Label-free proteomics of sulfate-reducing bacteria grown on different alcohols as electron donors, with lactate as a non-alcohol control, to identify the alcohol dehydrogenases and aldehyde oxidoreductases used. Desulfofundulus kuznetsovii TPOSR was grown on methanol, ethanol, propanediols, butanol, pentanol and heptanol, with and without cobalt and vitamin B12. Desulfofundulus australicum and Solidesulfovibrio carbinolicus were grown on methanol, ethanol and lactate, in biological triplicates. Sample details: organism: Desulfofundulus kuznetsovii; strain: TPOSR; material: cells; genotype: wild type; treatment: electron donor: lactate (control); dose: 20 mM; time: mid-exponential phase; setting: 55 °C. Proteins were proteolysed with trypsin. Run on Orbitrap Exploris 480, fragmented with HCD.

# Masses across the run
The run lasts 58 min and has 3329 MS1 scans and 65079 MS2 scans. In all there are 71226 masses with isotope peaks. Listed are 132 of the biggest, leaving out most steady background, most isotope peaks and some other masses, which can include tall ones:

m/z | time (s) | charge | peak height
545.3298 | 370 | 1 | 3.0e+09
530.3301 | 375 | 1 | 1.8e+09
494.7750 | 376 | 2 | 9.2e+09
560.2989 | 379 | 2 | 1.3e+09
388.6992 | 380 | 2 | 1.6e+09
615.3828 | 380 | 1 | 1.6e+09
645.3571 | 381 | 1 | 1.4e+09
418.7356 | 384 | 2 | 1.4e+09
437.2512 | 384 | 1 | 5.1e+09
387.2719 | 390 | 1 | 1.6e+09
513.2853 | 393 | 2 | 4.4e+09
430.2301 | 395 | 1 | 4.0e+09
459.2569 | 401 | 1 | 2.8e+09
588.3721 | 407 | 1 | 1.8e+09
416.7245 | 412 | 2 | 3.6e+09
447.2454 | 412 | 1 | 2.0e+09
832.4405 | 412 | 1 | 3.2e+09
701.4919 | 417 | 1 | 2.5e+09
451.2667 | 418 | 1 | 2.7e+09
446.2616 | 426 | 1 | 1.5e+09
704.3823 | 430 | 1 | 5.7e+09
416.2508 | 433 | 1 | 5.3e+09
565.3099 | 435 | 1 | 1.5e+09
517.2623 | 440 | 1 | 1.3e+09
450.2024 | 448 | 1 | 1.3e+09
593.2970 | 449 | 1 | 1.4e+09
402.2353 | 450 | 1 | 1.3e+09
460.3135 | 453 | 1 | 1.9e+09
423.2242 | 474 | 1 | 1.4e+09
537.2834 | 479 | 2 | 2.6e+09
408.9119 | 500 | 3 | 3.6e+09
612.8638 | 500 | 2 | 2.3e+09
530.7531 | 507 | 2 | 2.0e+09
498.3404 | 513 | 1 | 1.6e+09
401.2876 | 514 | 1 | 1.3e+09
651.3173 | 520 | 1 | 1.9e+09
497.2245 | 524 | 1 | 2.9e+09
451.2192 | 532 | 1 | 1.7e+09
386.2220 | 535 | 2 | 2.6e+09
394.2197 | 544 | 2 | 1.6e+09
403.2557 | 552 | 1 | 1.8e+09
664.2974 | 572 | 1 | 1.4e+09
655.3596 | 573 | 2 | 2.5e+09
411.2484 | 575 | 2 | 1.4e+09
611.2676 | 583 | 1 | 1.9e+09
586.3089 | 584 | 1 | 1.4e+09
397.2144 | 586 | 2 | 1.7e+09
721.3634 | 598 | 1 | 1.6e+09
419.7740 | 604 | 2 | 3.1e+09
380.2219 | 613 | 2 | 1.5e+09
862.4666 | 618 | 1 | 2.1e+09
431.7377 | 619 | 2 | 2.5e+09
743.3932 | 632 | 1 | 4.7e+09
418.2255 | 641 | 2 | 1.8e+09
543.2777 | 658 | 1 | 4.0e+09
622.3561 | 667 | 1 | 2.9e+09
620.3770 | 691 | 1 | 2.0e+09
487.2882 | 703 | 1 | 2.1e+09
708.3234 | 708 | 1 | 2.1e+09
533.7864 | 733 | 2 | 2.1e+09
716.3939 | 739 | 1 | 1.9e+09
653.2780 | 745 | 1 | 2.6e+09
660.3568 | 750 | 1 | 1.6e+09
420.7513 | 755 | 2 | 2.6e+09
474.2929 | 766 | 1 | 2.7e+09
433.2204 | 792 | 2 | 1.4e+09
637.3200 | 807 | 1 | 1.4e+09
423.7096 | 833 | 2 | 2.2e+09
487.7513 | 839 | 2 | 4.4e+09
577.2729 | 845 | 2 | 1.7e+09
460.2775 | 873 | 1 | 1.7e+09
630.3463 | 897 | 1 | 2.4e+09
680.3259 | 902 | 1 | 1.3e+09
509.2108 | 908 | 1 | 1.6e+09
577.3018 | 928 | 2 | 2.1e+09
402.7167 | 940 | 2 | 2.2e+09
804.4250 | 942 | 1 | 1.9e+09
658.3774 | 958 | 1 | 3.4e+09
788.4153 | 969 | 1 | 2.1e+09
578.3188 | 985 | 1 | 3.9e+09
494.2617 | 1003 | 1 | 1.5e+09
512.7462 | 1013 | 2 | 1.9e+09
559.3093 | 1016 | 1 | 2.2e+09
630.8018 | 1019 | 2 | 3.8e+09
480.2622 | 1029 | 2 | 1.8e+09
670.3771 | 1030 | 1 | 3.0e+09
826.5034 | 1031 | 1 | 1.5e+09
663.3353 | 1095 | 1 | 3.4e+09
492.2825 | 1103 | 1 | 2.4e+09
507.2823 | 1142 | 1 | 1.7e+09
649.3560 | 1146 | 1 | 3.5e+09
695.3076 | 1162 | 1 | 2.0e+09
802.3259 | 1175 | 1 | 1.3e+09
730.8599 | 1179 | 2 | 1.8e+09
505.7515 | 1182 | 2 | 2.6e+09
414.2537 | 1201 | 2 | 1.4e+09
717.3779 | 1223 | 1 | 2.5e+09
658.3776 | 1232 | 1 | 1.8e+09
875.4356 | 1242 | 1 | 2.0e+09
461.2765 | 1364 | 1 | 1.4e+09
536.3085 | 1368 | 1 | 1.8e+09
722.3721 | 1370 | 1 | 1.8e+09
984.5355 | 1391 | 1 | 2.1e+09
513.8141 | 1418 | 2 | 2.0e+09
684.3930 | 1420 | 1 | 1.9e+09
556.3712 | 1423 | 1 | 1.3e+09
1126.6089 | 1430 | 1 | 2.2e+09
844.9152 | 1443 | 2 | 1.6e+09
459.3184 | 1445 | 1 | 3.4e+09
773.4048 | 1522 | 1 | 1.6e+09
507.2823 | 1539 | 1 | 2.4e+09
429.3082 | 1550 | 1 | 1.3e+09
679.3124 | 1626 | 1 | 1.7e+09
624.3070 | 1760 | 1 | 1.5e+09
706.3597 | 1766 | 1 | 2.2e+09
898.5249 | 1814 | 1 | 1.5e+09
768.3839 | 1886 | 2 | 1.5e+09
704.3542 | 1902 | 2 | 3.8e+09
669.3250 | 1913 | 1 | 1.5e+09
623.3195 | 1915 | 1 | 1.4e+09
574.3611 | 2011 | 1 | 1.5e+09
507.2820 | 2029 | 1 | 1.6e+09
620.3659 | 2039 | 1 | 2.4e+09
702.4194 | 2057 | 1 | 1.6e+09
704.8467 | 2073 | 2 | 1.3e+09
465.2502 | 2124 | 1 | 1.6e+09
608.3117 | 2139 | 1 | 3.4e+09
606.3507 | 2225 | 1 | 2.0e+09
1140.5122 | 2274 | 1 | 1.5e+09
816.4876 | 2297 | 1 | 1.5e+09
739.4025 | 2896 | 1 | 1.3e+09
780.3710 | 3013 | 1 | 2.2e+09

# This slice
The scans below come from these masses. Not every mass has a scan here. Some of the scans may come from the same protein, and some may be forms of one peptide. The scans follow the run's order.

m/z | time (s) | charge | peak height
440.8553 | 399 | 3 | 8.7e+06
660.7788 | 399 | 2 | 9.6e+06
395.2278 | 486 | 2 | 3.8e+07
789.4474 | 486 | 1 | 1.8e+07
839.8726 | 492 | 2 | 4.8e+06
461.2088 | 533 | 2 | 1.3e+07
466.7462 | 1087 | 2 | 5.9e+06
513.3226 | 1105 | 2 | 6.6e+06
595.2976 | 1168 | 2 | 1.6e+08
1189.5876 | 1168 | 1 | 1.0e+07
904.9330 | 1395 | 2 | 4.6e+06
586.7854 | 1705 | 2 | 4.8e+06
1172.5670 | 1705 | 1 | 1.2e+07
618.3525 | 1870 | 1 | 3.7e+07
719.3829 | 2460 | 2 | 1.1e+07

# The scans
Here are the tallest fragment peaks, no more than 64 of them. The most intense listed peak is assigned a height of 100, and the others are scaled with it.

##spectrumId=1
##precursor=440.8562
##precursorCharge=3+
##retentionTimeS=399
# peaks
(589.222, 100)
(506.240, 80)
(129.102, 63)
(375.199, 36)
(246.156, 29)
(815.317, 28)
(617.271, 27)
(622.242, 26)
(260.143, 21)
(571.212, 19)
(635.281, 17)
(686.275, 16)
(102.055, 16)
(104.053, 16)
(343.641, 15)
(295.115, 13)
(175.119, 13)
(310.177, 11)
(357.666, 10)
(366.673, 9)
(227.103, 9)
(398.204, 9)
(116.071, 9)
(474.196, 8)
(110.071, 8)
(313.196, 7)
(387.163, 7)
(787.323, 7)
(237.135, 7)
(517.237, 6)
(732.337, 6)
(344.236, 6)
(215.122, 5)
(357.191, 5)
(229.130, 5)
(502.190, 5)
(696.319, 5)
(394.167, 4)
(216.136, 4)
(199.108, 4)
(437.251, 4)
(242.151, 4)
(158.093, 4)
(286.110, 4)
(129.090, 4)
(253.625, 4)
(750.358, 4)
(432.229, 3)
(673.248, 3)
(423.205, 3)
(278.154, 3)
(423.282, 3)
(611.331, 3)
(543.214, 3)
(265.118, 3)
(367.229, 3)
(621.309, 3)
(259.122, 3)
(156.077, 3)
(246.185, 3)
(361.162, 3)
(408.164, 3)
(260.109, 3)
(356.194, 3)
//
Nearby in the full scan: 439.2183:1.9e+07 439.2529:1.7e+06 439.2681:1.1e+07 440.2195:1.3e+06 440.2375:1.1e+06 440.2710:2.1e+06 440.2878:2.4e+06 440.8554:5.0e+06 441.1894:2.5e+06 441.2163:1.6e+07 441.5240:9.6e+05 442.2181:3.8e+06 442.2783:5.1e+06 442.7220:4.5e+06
Proposed peptide: SDRDDPEMEAR, 99%
Source protein: Phosphomethylpyrimidine synthase (SAMN02745218_00835, A0A1M4WHW3, Desulfofundulus australicus)
Annotated peaks: 589.222 b5+, 506.240 y4+, 375.199 y3+, 246.156 y2+, 815.317 b7+, 571.212 b5-H2O+, 635.281 y5+, 686.275 b6+, 102.055 imm(E), 104.053 imm(M), 343.641 b6++, 295.115 b5++, 175.119 y1+, 357.666 y6-H2O++, 366.673 y6++, 227.103 internal PE, 474.196 b4+, 387.163 internal DRD, 787.323 a7+, 732.337 y6+, 357.191 y3-H2O+, 229.130 y2-NH3+, 502.190 internal DRDD, 199.108 internal PE-CO, 158.093 y1-NH3+, 286.110 b5-H2O++, 253.625 y4++, 408.164 b7++

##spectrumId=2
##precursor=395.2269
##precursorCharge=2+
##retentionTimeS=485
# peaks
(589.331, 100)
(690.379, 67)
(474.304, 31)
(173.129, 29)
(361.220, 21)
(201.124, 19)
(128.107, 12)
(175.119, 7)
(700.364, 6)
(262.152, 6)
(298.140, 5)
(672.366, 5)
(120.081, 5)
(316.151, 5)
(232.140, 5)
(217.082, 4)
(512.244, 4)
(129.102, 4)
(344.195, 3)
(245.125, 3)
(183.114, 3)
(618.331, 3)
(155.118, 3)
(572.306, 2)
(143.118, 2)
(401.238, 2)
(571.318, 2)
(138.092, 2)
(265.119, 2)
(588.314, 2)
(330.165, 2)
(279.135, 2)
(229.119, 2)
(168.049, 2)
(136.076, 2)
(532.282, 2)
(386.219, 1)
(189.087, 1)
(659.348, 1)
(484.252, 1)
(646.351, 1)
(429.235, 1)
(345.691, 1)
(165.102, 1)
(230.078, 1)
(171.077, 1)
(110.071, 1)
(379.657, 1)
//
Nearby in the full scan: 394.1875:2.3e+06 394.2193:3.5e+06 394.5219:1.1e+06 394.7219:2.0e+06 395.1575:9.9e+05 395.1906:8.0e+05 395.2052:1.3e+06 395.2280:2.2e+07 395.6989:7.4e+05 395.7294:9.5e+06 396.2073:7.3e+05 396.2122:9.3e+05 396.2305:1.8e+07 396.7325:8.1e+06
Proposed peptide: VTDIVSR, 99%
Source protein: Phosphomethylpyrimidine synthase (SAMN02745218_00835, A0A1M4WHW3, Desulfofundulus australicus)
Annotated peaks: 589.331 y5+, 690.379 y6+, 474.304 y4+, 173.129 a2+, 361.220 y3+, 201.124 b2+, 175.119 y1+, 262.152 y2+, 298.140 b3-H2O+, 672.366 y6-H2O+, 316.151 b3+, 217.082 internal TD, 344.195 y3-NH3+, 245.125 y2-NH3+, 183.114 b2-H2O+, 572.306 y5-NH3+, 401.238 a4+, 571.318 y5-H2O+, 330.165 internal TDI, 229.119 internal DI, 386.219 prec-H2O++, 189.087 internal TD-CO, 429.235 b4+, 345.691 y6++

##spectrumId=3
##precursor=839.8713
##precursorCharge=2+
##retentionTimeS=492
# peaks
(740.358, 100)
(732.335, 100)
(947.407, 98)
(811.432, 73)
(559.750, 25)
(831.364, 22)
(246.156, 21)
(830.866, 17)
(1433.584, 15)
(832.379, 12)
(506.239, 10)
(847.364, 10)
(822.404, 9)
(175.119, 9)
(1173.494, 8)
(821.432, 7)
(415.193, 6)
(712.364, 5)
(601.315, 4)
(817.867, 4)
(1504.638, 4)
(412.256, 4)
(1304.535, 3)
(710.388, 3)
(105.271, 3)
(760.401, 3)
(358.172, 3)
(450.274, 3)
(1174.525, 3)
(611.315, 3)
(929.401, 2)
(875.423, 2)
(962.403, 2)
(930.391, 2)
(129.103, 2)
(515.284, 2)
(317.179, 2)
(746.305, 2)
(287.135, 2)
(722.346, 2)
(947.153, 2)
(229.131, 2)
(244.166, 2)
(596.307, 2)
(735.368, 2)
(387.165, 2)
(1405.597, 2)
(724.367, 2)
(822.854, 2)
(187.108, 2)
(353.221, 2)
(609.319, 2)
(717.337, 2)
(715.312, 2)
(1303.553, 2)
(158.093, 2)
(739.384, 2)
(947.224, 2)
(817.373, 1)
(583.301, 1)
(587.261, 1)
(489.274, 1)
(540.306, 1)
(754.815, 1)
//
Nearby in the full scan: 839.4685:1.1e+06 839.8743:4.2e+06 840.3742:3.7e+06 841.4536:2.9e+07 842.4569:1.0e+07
Relative to scan 1, the neutral mass is about 358.18 Da heavier. The peaks in common include scan 1's y1+, y2+, y4+ and y6+. Shifted by that mass, divided by the ion's charge: that scan's b4+ to 832.379 (b8+ here), b5+ to 947.407 (b9+ here), b7+ to 1173.494 (b11+ here), b7++ to 587.261 (b11++ here).
Proposed peptide: IGTSSDRDDPEMEAR, 99%
Source protein: Phosphomethylpyrimidine synthase (SAMN02745218_00835, A0A1M4WHW3, Desulfofundulus australicus)
Annotated peaks: 732.335 y6+, 947.407 b9+, 559.750 y9++, 831.364 prec-NH3++, 246.156 y2+, 830.866 prec-H2O++, 1433.584 b13+, 832.379 b8+, 506.239 y4+, 847.364 y7+, 175.119 y1+, 1173.494 b11+, 1504.638 b14+, 1304.535 b12+, 358.172 y3-NH3+, 929.401 b9-H2O+, 930.391 b9-NH3+, 746.305 y13-NH3++, 229.131 y2-NH3+, 244.166 a3+, 387.165 internal DRD, 1405.597 a13+, 715.312 y6-NH3+, 158.093 y1-NH3+, 587.261 b11++, 754.815 y13++

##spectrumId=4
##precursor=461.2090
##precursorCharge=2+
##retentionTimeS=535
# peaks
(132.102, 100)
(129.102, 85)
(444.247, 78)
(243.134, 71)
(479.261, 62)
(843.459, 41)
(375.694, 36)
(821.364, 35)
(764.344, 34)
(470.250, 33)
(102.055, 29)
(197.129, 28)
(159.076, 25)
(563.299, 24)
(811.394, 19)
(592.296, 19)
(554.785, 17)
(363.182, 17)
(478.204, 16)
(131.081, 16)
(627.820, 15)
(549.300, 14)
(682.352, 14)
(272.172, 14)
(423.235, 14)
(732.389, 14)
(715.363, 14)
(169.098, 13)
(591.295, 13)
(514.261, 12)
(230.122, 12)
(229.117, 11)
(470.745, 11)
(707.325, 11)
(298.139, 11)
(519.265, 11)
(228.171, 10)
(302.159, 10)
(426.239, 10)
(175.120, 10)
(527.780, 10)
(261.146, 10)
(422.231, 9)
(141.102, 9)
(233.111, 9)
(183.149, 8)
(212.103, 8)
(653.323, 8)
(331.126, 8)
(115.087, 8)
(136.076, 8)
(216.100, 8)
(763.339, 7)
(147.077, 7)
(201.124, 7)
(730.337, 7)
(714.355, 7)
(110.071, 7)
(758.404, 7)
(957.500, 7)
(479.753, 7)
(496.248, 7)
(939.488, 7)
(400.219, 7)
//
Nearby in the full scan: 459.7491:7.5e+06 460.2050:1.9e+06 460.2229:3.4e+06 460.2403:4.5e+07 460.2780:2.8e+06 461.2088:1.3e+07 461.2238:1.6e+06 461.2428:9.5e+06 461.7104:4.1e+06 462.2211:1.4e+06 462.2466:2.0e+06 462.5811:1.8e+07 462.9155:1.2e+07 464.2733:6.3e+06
Proposed peptide: TGGDIDGMR, 90%
Source protein: Phosphomethylpyrimidine synthase (SAMN02745218_00835, A0A1M4WHW3, Desulfofundulus australicus)
Annotated peaks: 159.076 b2+, 363.182 y3+, 478.204 y4+, 131.081 a2+, 591.295 y5+, 175.120 y1+, 331.126 b4+, 216.100 b3+, 763.339 y7+

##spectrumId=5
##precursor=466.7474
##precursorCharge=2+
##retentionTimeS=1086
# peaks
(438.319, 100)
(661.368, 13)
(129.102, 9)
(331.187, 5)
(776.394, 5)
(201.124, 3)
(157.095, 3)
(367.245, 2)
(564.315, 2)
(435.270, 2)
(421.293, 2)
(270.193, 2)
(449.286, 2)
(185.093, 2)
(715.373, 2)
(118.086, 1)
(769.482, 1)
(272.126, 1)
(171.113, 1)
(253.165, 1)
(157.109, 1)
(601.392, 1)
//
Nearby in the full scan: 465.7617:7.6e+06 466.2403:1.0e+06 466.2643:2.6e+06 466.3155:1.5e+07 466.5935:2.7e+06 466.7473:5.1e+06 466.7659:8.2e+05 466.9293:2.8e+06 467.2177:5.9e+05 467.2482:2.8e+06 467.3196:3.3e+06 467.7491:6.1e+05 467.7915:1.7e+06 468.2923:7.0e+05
Proposed peptide: GVDPEFIR, 99%
Source protein: Phosphomethylpyrimidine synthase (SAMN02745218_00835, A0A1M4WHW3, Desulfofundulus australicus)
Annotated peaks: 661.368 y5+, 129.102 a2+, 331.187 y5++, 776.394 y6+, 157.095 b2+, 564.315 y4+, 435.270 y3+, 270.193 y2-H2O+, 272.126 b3+, 157.109 y1-H2O+

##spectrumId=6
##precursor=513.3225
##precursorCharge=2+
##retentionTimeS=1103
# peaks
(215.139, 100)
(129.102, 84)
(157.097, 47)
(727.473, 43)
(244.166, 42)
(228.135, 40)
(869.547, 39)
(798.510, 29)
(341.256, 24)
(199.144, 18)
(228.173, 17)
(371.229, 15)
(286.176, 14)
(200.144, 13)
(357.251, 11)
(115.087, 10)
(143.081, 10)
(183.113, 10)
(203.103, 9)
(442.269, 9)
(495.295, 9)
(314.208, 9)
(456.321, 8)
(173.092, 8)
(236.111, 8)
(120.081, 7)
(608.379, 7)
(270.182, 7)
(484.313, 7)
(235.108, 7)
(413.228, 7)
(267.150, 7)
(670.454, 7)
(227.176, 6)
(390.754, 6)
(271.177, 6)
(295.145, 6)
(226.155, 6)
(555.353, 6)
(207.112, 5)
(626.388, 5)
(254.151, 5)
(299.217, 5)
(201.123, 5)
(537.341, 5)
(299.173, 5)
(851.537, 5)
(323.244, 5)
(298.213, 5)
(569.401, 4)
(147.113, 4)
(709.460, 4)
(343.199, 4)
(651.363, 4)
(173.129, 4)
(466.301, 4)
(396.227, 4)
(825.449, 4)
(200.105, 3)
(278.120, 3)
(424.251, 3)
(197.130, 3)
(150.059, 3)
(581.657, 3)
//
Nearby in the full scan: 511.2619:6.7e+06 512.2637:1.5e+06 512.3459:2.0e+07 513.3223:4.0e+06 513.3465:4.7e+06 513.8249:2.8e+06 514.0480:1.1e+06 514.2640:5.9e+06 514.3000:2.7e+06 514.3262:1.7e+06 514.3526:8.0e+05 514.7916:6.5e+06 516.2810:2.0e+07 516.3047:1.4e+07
Proposed peptide: GVAAGTIVIPK, 99%
Source protein: Phosphomethylpyrimidine synthase (SAMN02745218_00835, A0A1M4WHW3, Desulfofundulus australicus)
Annotated peaks: 215.139 internal TI, 129.102 a2+, 157.097 b2+, 727.473 y7+, 244.166 y2+, 228.135 b3+, 869.547 y9+, 798.510 y8+, 371.229 internal GTIV, 357.251 y3+, 115.087 internal AA-CO, 143.081 internal AA, 314.208 internal TIV, 456.321 y4+, 670.454 y6+, 390.754 y8-H2O++, 271.177 a4+, 226.155 y2-H2O+, 299.173 b4+, 851.537 y9-H2O+, 569.401 y5+, 147.113 y1+, 709.460 y7-H2O+, 343.199 internal AGTI, 200.105 internal AAG, 197.130 internal TI-H2O

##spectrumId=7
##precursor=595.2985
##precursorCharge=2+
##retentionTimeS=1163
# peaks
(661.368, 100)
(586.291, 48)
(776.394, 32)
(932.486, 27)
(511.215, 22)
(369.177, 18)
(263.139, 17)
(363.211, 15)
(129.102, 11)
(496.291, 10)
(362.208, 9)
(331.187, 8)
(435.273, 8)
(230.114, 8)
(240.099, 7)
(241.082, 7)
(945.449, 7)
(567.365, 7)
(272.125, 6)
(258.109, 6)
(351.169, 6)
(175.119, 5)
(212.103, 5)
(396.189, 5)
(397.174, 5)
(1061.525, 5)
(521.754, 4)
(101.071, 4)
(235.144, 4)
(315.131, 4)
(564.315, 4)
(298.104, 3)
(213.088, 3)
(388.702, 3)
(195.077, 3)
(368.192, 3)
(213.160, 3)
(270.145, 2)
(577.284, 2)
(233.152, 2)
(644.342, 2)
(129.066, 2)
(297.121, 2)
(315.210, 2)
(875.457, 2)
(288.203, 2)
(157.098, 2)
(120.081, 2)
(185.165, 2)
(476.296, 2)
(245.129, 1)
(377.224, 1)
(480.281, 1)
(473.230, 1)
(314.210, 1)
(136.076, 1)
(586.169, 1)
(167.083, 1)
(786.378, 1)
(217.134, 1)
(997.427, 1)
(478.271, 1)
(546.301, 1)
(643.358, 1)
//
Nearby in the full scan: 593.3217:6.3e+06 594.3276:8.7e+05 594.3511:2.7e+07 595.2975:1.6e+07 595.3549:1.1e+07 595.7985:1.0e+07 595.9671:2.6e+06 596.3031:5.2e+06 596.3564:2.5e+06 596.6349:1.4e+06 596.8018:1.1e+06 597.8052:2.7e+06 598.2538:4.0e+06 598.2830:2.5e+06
Compared with scan 5, the neutral mass is about 257.10 Da heavier. Shared peaks include scan 5's y3+, y4+, y5+, y5++ and y6+.
Proposed peptide: QEGVDPEFIR, 99%
Source protein: Phosphomethylpyrimidine synthase (SAMN02745218_00835, A0A1M4WHW3, Desulfofundulus australicus)
Annotated peaks: 661.368 y5+, 586.291 prec-H2O++, 776.394 y6+, 932.486 y8+, 511.215 b5-H2O+, 369.177 internal GVDP, 129.102 internal GV-CO, 331.187 y5++, 435.273 y3+, 230.114 a2+, 240.099 b2-H2O+, 241.082 b2-NH3+, 272.125 internal GVD, 258.109 b2+, 175.119 y1+, 396.189 b4-H2O+, 397.174 b4-NH3+, 1061.525 y9+, 101.071 a1+, 315.131 b3+, 564.315 y4+, 298.104 b3-NH3+, 213.088 internal DP, 388.702 y6++, 644.342 y5-NH3+, 297.121 b3-H2O+, 875.457 y7+, 288.203 y2+, 157.098 internal GV, 120.081 imm(F), 546.301 y4-H2O+, 643.358 y5-H2O+

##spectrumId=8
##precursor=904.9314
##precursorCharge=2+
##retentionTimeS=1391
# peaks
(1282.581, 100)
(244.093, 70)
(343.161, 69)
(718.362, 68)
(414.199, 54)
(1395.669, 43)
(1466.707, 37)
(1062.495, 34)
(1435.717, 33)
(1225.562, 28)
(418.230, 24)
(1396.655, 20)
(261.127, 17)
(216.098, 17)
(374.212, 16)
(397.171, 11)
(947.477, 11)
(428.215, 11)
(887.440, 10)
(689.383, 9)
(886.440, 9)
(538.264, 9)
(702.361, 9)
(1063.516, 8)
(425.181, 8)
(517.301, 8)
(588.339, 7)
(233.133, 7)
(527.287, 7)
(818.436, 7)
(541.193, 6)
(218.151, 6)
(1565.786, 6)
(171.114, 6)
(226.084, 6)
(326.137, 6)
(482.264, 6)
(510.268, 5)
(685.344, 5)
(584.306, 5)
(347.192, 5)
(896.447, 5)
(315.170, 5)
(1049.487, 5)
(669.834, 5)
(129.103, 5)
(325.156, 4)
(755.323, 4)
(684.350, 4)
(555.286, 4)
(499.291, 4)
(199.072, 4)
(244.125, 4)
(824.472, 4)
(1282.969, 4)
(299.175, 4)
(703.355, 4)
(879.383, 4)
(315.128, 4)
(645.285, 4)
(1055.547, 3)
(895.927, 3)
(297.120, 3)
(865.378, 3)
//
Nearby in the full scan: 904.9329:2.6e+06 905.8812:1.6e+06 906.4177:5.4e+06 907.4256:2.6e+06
Proposed peptide: NEVALGYDEETAVAEAK, 99%
Source protein: Glutamate synthase (NADPH/NADH) small chain (SAMN02745218_01905, A0A1M5AHX4, Desulfofundulus australicus)
Annotated peaks: 1282.581 y12+, 244.093 b2+, 343.161 b3+, 414.199 b4+, 1395.669 y13+, 1466.707 y14+, 1062.495 y10+, 1225.562 y11+, 418.230 y4+, 216.098 a2+, 397.171 b4-NH3+, 947.477 y9+, 689.383 y7+, 517.301 y5+, 588.339 y6+, 527.287 b5+, 818.436 y8+, 218.151 y2+, 1565.786 y15+, 171.114 internal VA, 226.084 b2-H2O+, 326.137 b3-NH3+, 584.306 b6+, 347.192 y3+, 315.170 a3+, 129.103 y1-H2O+, 325.156 b3-H2O+, 499.291 y5-H2O+, 895.927 prec-H2O++

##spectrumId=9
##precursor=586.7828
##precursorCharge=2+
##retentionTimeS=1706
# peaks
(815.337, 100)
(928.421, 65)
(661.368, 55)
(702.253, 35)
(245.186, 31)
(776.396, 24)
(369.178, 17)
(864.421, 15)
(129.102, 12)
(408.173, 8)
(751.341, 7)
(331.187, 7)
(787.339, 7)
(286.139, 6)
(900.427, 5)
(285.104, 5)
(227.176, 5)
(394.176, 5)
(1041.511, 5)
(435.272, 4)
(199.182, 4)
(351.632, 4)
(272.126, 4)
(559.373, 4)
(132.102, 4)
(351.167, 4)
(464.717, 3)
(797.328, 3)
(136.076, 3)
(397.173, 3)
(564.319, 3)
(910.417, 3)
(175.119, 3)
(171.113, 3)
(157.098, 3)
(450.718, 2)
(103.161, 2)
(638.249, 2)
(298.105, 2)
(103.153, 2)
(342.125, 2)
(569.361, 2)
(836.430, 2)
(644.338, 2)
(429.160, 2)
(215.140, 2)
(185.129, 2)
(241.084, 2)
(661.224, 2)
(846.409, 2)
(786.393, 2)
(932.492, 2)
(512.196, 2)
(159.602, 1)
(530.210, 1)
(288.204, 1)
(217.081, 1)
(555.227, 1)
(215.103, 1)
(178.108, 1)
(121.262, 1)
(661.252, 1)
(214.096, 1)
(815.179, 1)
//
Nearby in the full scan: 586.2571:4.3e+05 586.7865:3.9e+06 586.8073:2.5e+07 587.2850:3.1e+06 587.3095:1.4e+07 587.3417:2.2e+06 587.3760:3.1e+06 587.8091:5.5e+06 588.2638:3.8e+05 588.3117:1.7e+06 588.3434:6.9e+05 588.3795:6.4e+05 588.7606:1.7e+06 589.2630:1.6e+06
Against scan 7, this peptide measures about 17.03 Da lighter. The peaks in common include that scan's y1+, y2+, y3+, y4+, y5+, y5++, y6+ and y8+. Moved by the same mass: that scan's b2+ to 241.084, b3+ to 298.105.
Proposed peptide: [-17.0265]-QEGVDPEFIR, 99%
Source protein: Phosphomethylpyrimidine synthase (SAMN02745218_00835, A0A1M4WHW3, Desulfofundulus australicus)
Annotated peaks: 661.368 y5+, 776.396 y6+, 369.178 a4+, 331.187 y5++, 286.139 internal EGV, 435.272 y3+, 272.126 internal GVD, 397.173 b4+, 564.319 y4+, 175.119 y1+, 298.105 b3+, 644.338 y5-NH3+, 241.084 b2+, 932.492 y8+, 512.196 b5+, 288.204 y2+

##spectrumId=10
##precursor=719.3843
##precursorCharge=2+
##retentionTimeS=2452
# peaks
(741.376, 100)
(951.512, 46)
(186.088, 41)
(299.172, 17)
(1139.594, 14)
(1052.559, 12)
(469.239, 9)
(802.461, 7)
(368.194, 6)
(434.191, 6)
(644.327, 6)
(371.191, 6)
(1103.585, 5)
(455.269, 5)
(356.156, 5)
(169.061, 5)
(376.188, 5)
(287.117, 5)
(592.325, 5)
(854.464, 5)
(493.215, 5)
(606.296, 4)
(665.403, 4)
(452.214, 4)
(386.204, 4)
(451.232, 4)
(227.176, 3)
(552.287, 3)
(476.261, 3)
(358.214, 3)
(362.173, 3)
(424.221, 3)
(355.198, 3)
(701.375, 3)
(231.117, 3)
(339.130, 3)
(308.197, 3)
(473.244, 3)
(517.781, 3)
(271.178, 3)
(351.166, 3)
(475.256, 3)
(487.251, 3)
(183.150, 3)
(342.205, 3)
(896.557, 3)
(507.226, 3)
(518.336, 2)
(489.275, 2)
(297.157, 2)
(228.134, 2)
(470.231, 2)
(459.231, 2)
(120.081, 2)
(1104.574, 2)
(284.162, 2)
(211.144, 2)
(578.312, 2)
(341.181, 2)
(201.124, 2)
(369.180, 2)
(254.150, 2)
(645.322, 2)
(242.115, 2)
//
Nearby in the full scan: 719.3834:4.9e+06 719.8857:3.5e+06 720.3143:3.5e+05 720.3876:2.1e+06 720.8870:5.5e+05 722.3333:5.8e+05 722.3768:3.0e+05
Proposed peptide: ANLSTPLPPIFHM, 99%
Source protein: Carbon monoxide dehydrogenase (SAMN02745219_00985, A0A1M6DNM0, Desulfofundulus thermosubterraneus)
Annotated peaks: 741.376 y6+, 951.512 y8+, 186.088 b2+, 299.172 b3+, 1139.594 y10+, 1052.559 y9+, 469.239 b5-H2O+, 368.194 b4-H2O+, 434.191 y3+, 644.327 y5+, 371.191 y6++, 455.269 internal PPIF, 169.061 b2-NH3+, 287.117 y2+, 592.325 internal PPIFH, 854.464 y7+, 665.403 internal PLPPIF, 386.204 b4+, 476.261 y8++, 358.214 internal PIF, 308.197 internal PLP, 517.781 y9-H2O++, 271.178 a3+, 487.251 b5+, 183.150 internal PL-CO, 518.336 internal PLPPI, 228.134 internal NL, 120.081 imm(F), 211.144 internal PL, 201.124 internal LS, 369.180 b4-NH3+

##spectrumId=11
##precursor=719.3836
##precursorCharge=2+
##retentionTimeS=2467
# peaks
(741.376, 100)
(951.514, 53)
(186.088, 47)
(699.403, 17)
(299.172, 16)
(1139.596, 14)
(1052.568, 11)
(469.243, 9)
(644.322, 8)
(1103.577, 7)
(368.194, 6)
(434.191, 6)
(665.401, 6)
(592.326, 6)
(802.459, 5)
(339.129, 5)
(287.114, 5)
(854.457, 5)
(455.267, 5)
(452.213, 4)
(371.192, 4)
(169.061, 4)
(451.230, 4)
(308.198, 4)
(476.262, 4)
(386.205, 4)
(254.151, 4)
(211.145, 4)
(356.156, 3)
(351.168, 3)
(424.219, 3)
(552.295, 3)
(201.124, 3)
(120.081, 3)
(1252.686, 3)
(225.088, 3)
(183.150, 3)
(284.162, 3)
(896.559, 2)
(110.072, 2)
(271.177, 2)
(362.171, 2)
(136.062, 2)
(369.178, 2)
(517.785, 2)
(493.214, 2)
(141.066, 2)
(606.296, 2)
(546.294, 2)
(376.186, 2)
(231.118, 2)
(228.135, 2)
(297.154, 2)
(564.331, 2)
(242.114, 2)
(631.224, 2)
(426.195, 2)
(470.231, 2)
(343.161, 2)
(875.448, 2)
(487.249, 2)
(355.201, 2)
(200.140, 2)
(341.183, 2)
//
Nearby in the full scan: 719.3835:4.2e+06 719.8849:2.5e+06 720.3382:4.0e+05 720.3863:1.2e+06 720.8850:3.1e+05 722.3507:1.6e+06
Same precursor as scan 10 and at about the same time. Shared peaks include that scan's y5+, y6+, y6++, y7+, y8+, y8++, y9+ and y10+.
Proposed peptide: ANLSTPLPPIFHM, 99%
Source protein: Carbon monoxide dehydrogenase (SAMN02745219_00985, A0A1M6DNM0, Desulfofundulus thermosubterraneus)
Annotated peaks: 741.376 y6+, 951.514 y8+, 186.088 b2+, 299.172 b3+, 1139.596 y10+, 1052.568 y9+, 469.243 b5-H2O+, 644.322 y5+, 368.194 b4-H2O+, 434.191 y3+, 665.401 internal PLPPIF, 592.326 internal PPIFH, 287.114 y2+, 854.457 y7+, 455.267 internal PPIF, 371.192 y6++, 169.061 b2-NH3+, 308.198 internal PLP, 476.262 y8++, 386.205 b4+, 211.145 internal PL, 201.124 internal LS, 120.081 imm(F), 1252.686 y11+, 183.150 internal PL-CO, 110.072 imm(H), 271.177 a3+, 369.178 b4-NH3+, 517.785 y9-H2O++, 228.135 internal NL, 470.231 b5-NH3+, 487.249 b5+, 200.140 internal NL-CO

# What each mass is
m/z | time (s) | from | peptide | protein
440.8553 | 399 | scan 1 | SDRDDPEMEAR | Phosphomethylpyrimidine synthase (A0A1M4WHW3)
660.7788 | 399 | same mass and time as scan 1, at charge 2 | SDRDDPEMEAR | Phosphomethylpyrimidine synthase (A0A1M4WHW3)
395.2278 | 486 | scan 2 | VTDIVSR | Phosphomethylpyrimidine synthase (A0A1M4WHW3)
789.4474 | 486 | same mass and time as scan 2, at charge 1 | VTDIVSR | Phosphomethylpyrimidine synthase (A0A1M4WHW3)
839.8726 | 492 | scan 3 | IGTSSDRDDPEMEAR | Phosphomethylpyrimidine synthase (A0A1M4WHW3)
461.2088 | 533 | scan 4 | TGGDIDGMR | Phosphomethylpyrimidine synthase (A0A1M4WHW3)
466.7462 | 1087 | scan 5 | GVDPEFIR | Phosphomethylpyrimidine synthase (A0A1M4WHW3)
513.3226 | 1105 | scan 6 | GVAAGTIVIPK | Phosphomethylpyrimidine synthase (A0A1M4WHW3)
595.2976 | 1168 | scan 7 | QEGVDPEFIR | Phosphomethylpyrimidine synthase (A0A1M4WHW3)
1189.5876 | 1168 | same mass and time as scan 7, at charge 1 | QEGVDPEFIR | Phosphomethylpyrimidine synthase (A0A1M4WHW3)
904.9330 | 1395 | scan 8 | NEVALGYDEETAVAEAK | Glutamate synthase (NADPH/NADH) small chain (A0A1M5AHX4)
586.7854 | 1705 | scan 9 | [-17.0265]-QEGVDPEFIR | Phosphomethylpyrimidine synthase (A0A1M4WHW3)
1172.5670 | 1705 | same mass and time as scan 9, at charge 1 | [-17.0265]-QEGVDPEFIR | Phosphomethylpyrimidine synthase (A0A1M4WHW3)
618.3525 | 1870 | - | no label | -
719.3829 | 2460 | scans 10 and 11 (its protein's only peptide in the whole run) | ANLSTPLPPIFHM | Carbon monoxide dehydrogenase (A0A1M6DNM0) (rests on one peptide)

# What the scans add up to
- Scans 1, 2, 3, 4, 5, 6, 7 and 9: 7 peptides of Phosphomethylpyrimidine synthase (SAMN02745218_00835, A0A1M4WHW3, Desulfofundulus australicus). These scans cover residues 22-31, 33-43, 67-81, 99-107 and 180-186 of its 424 residues.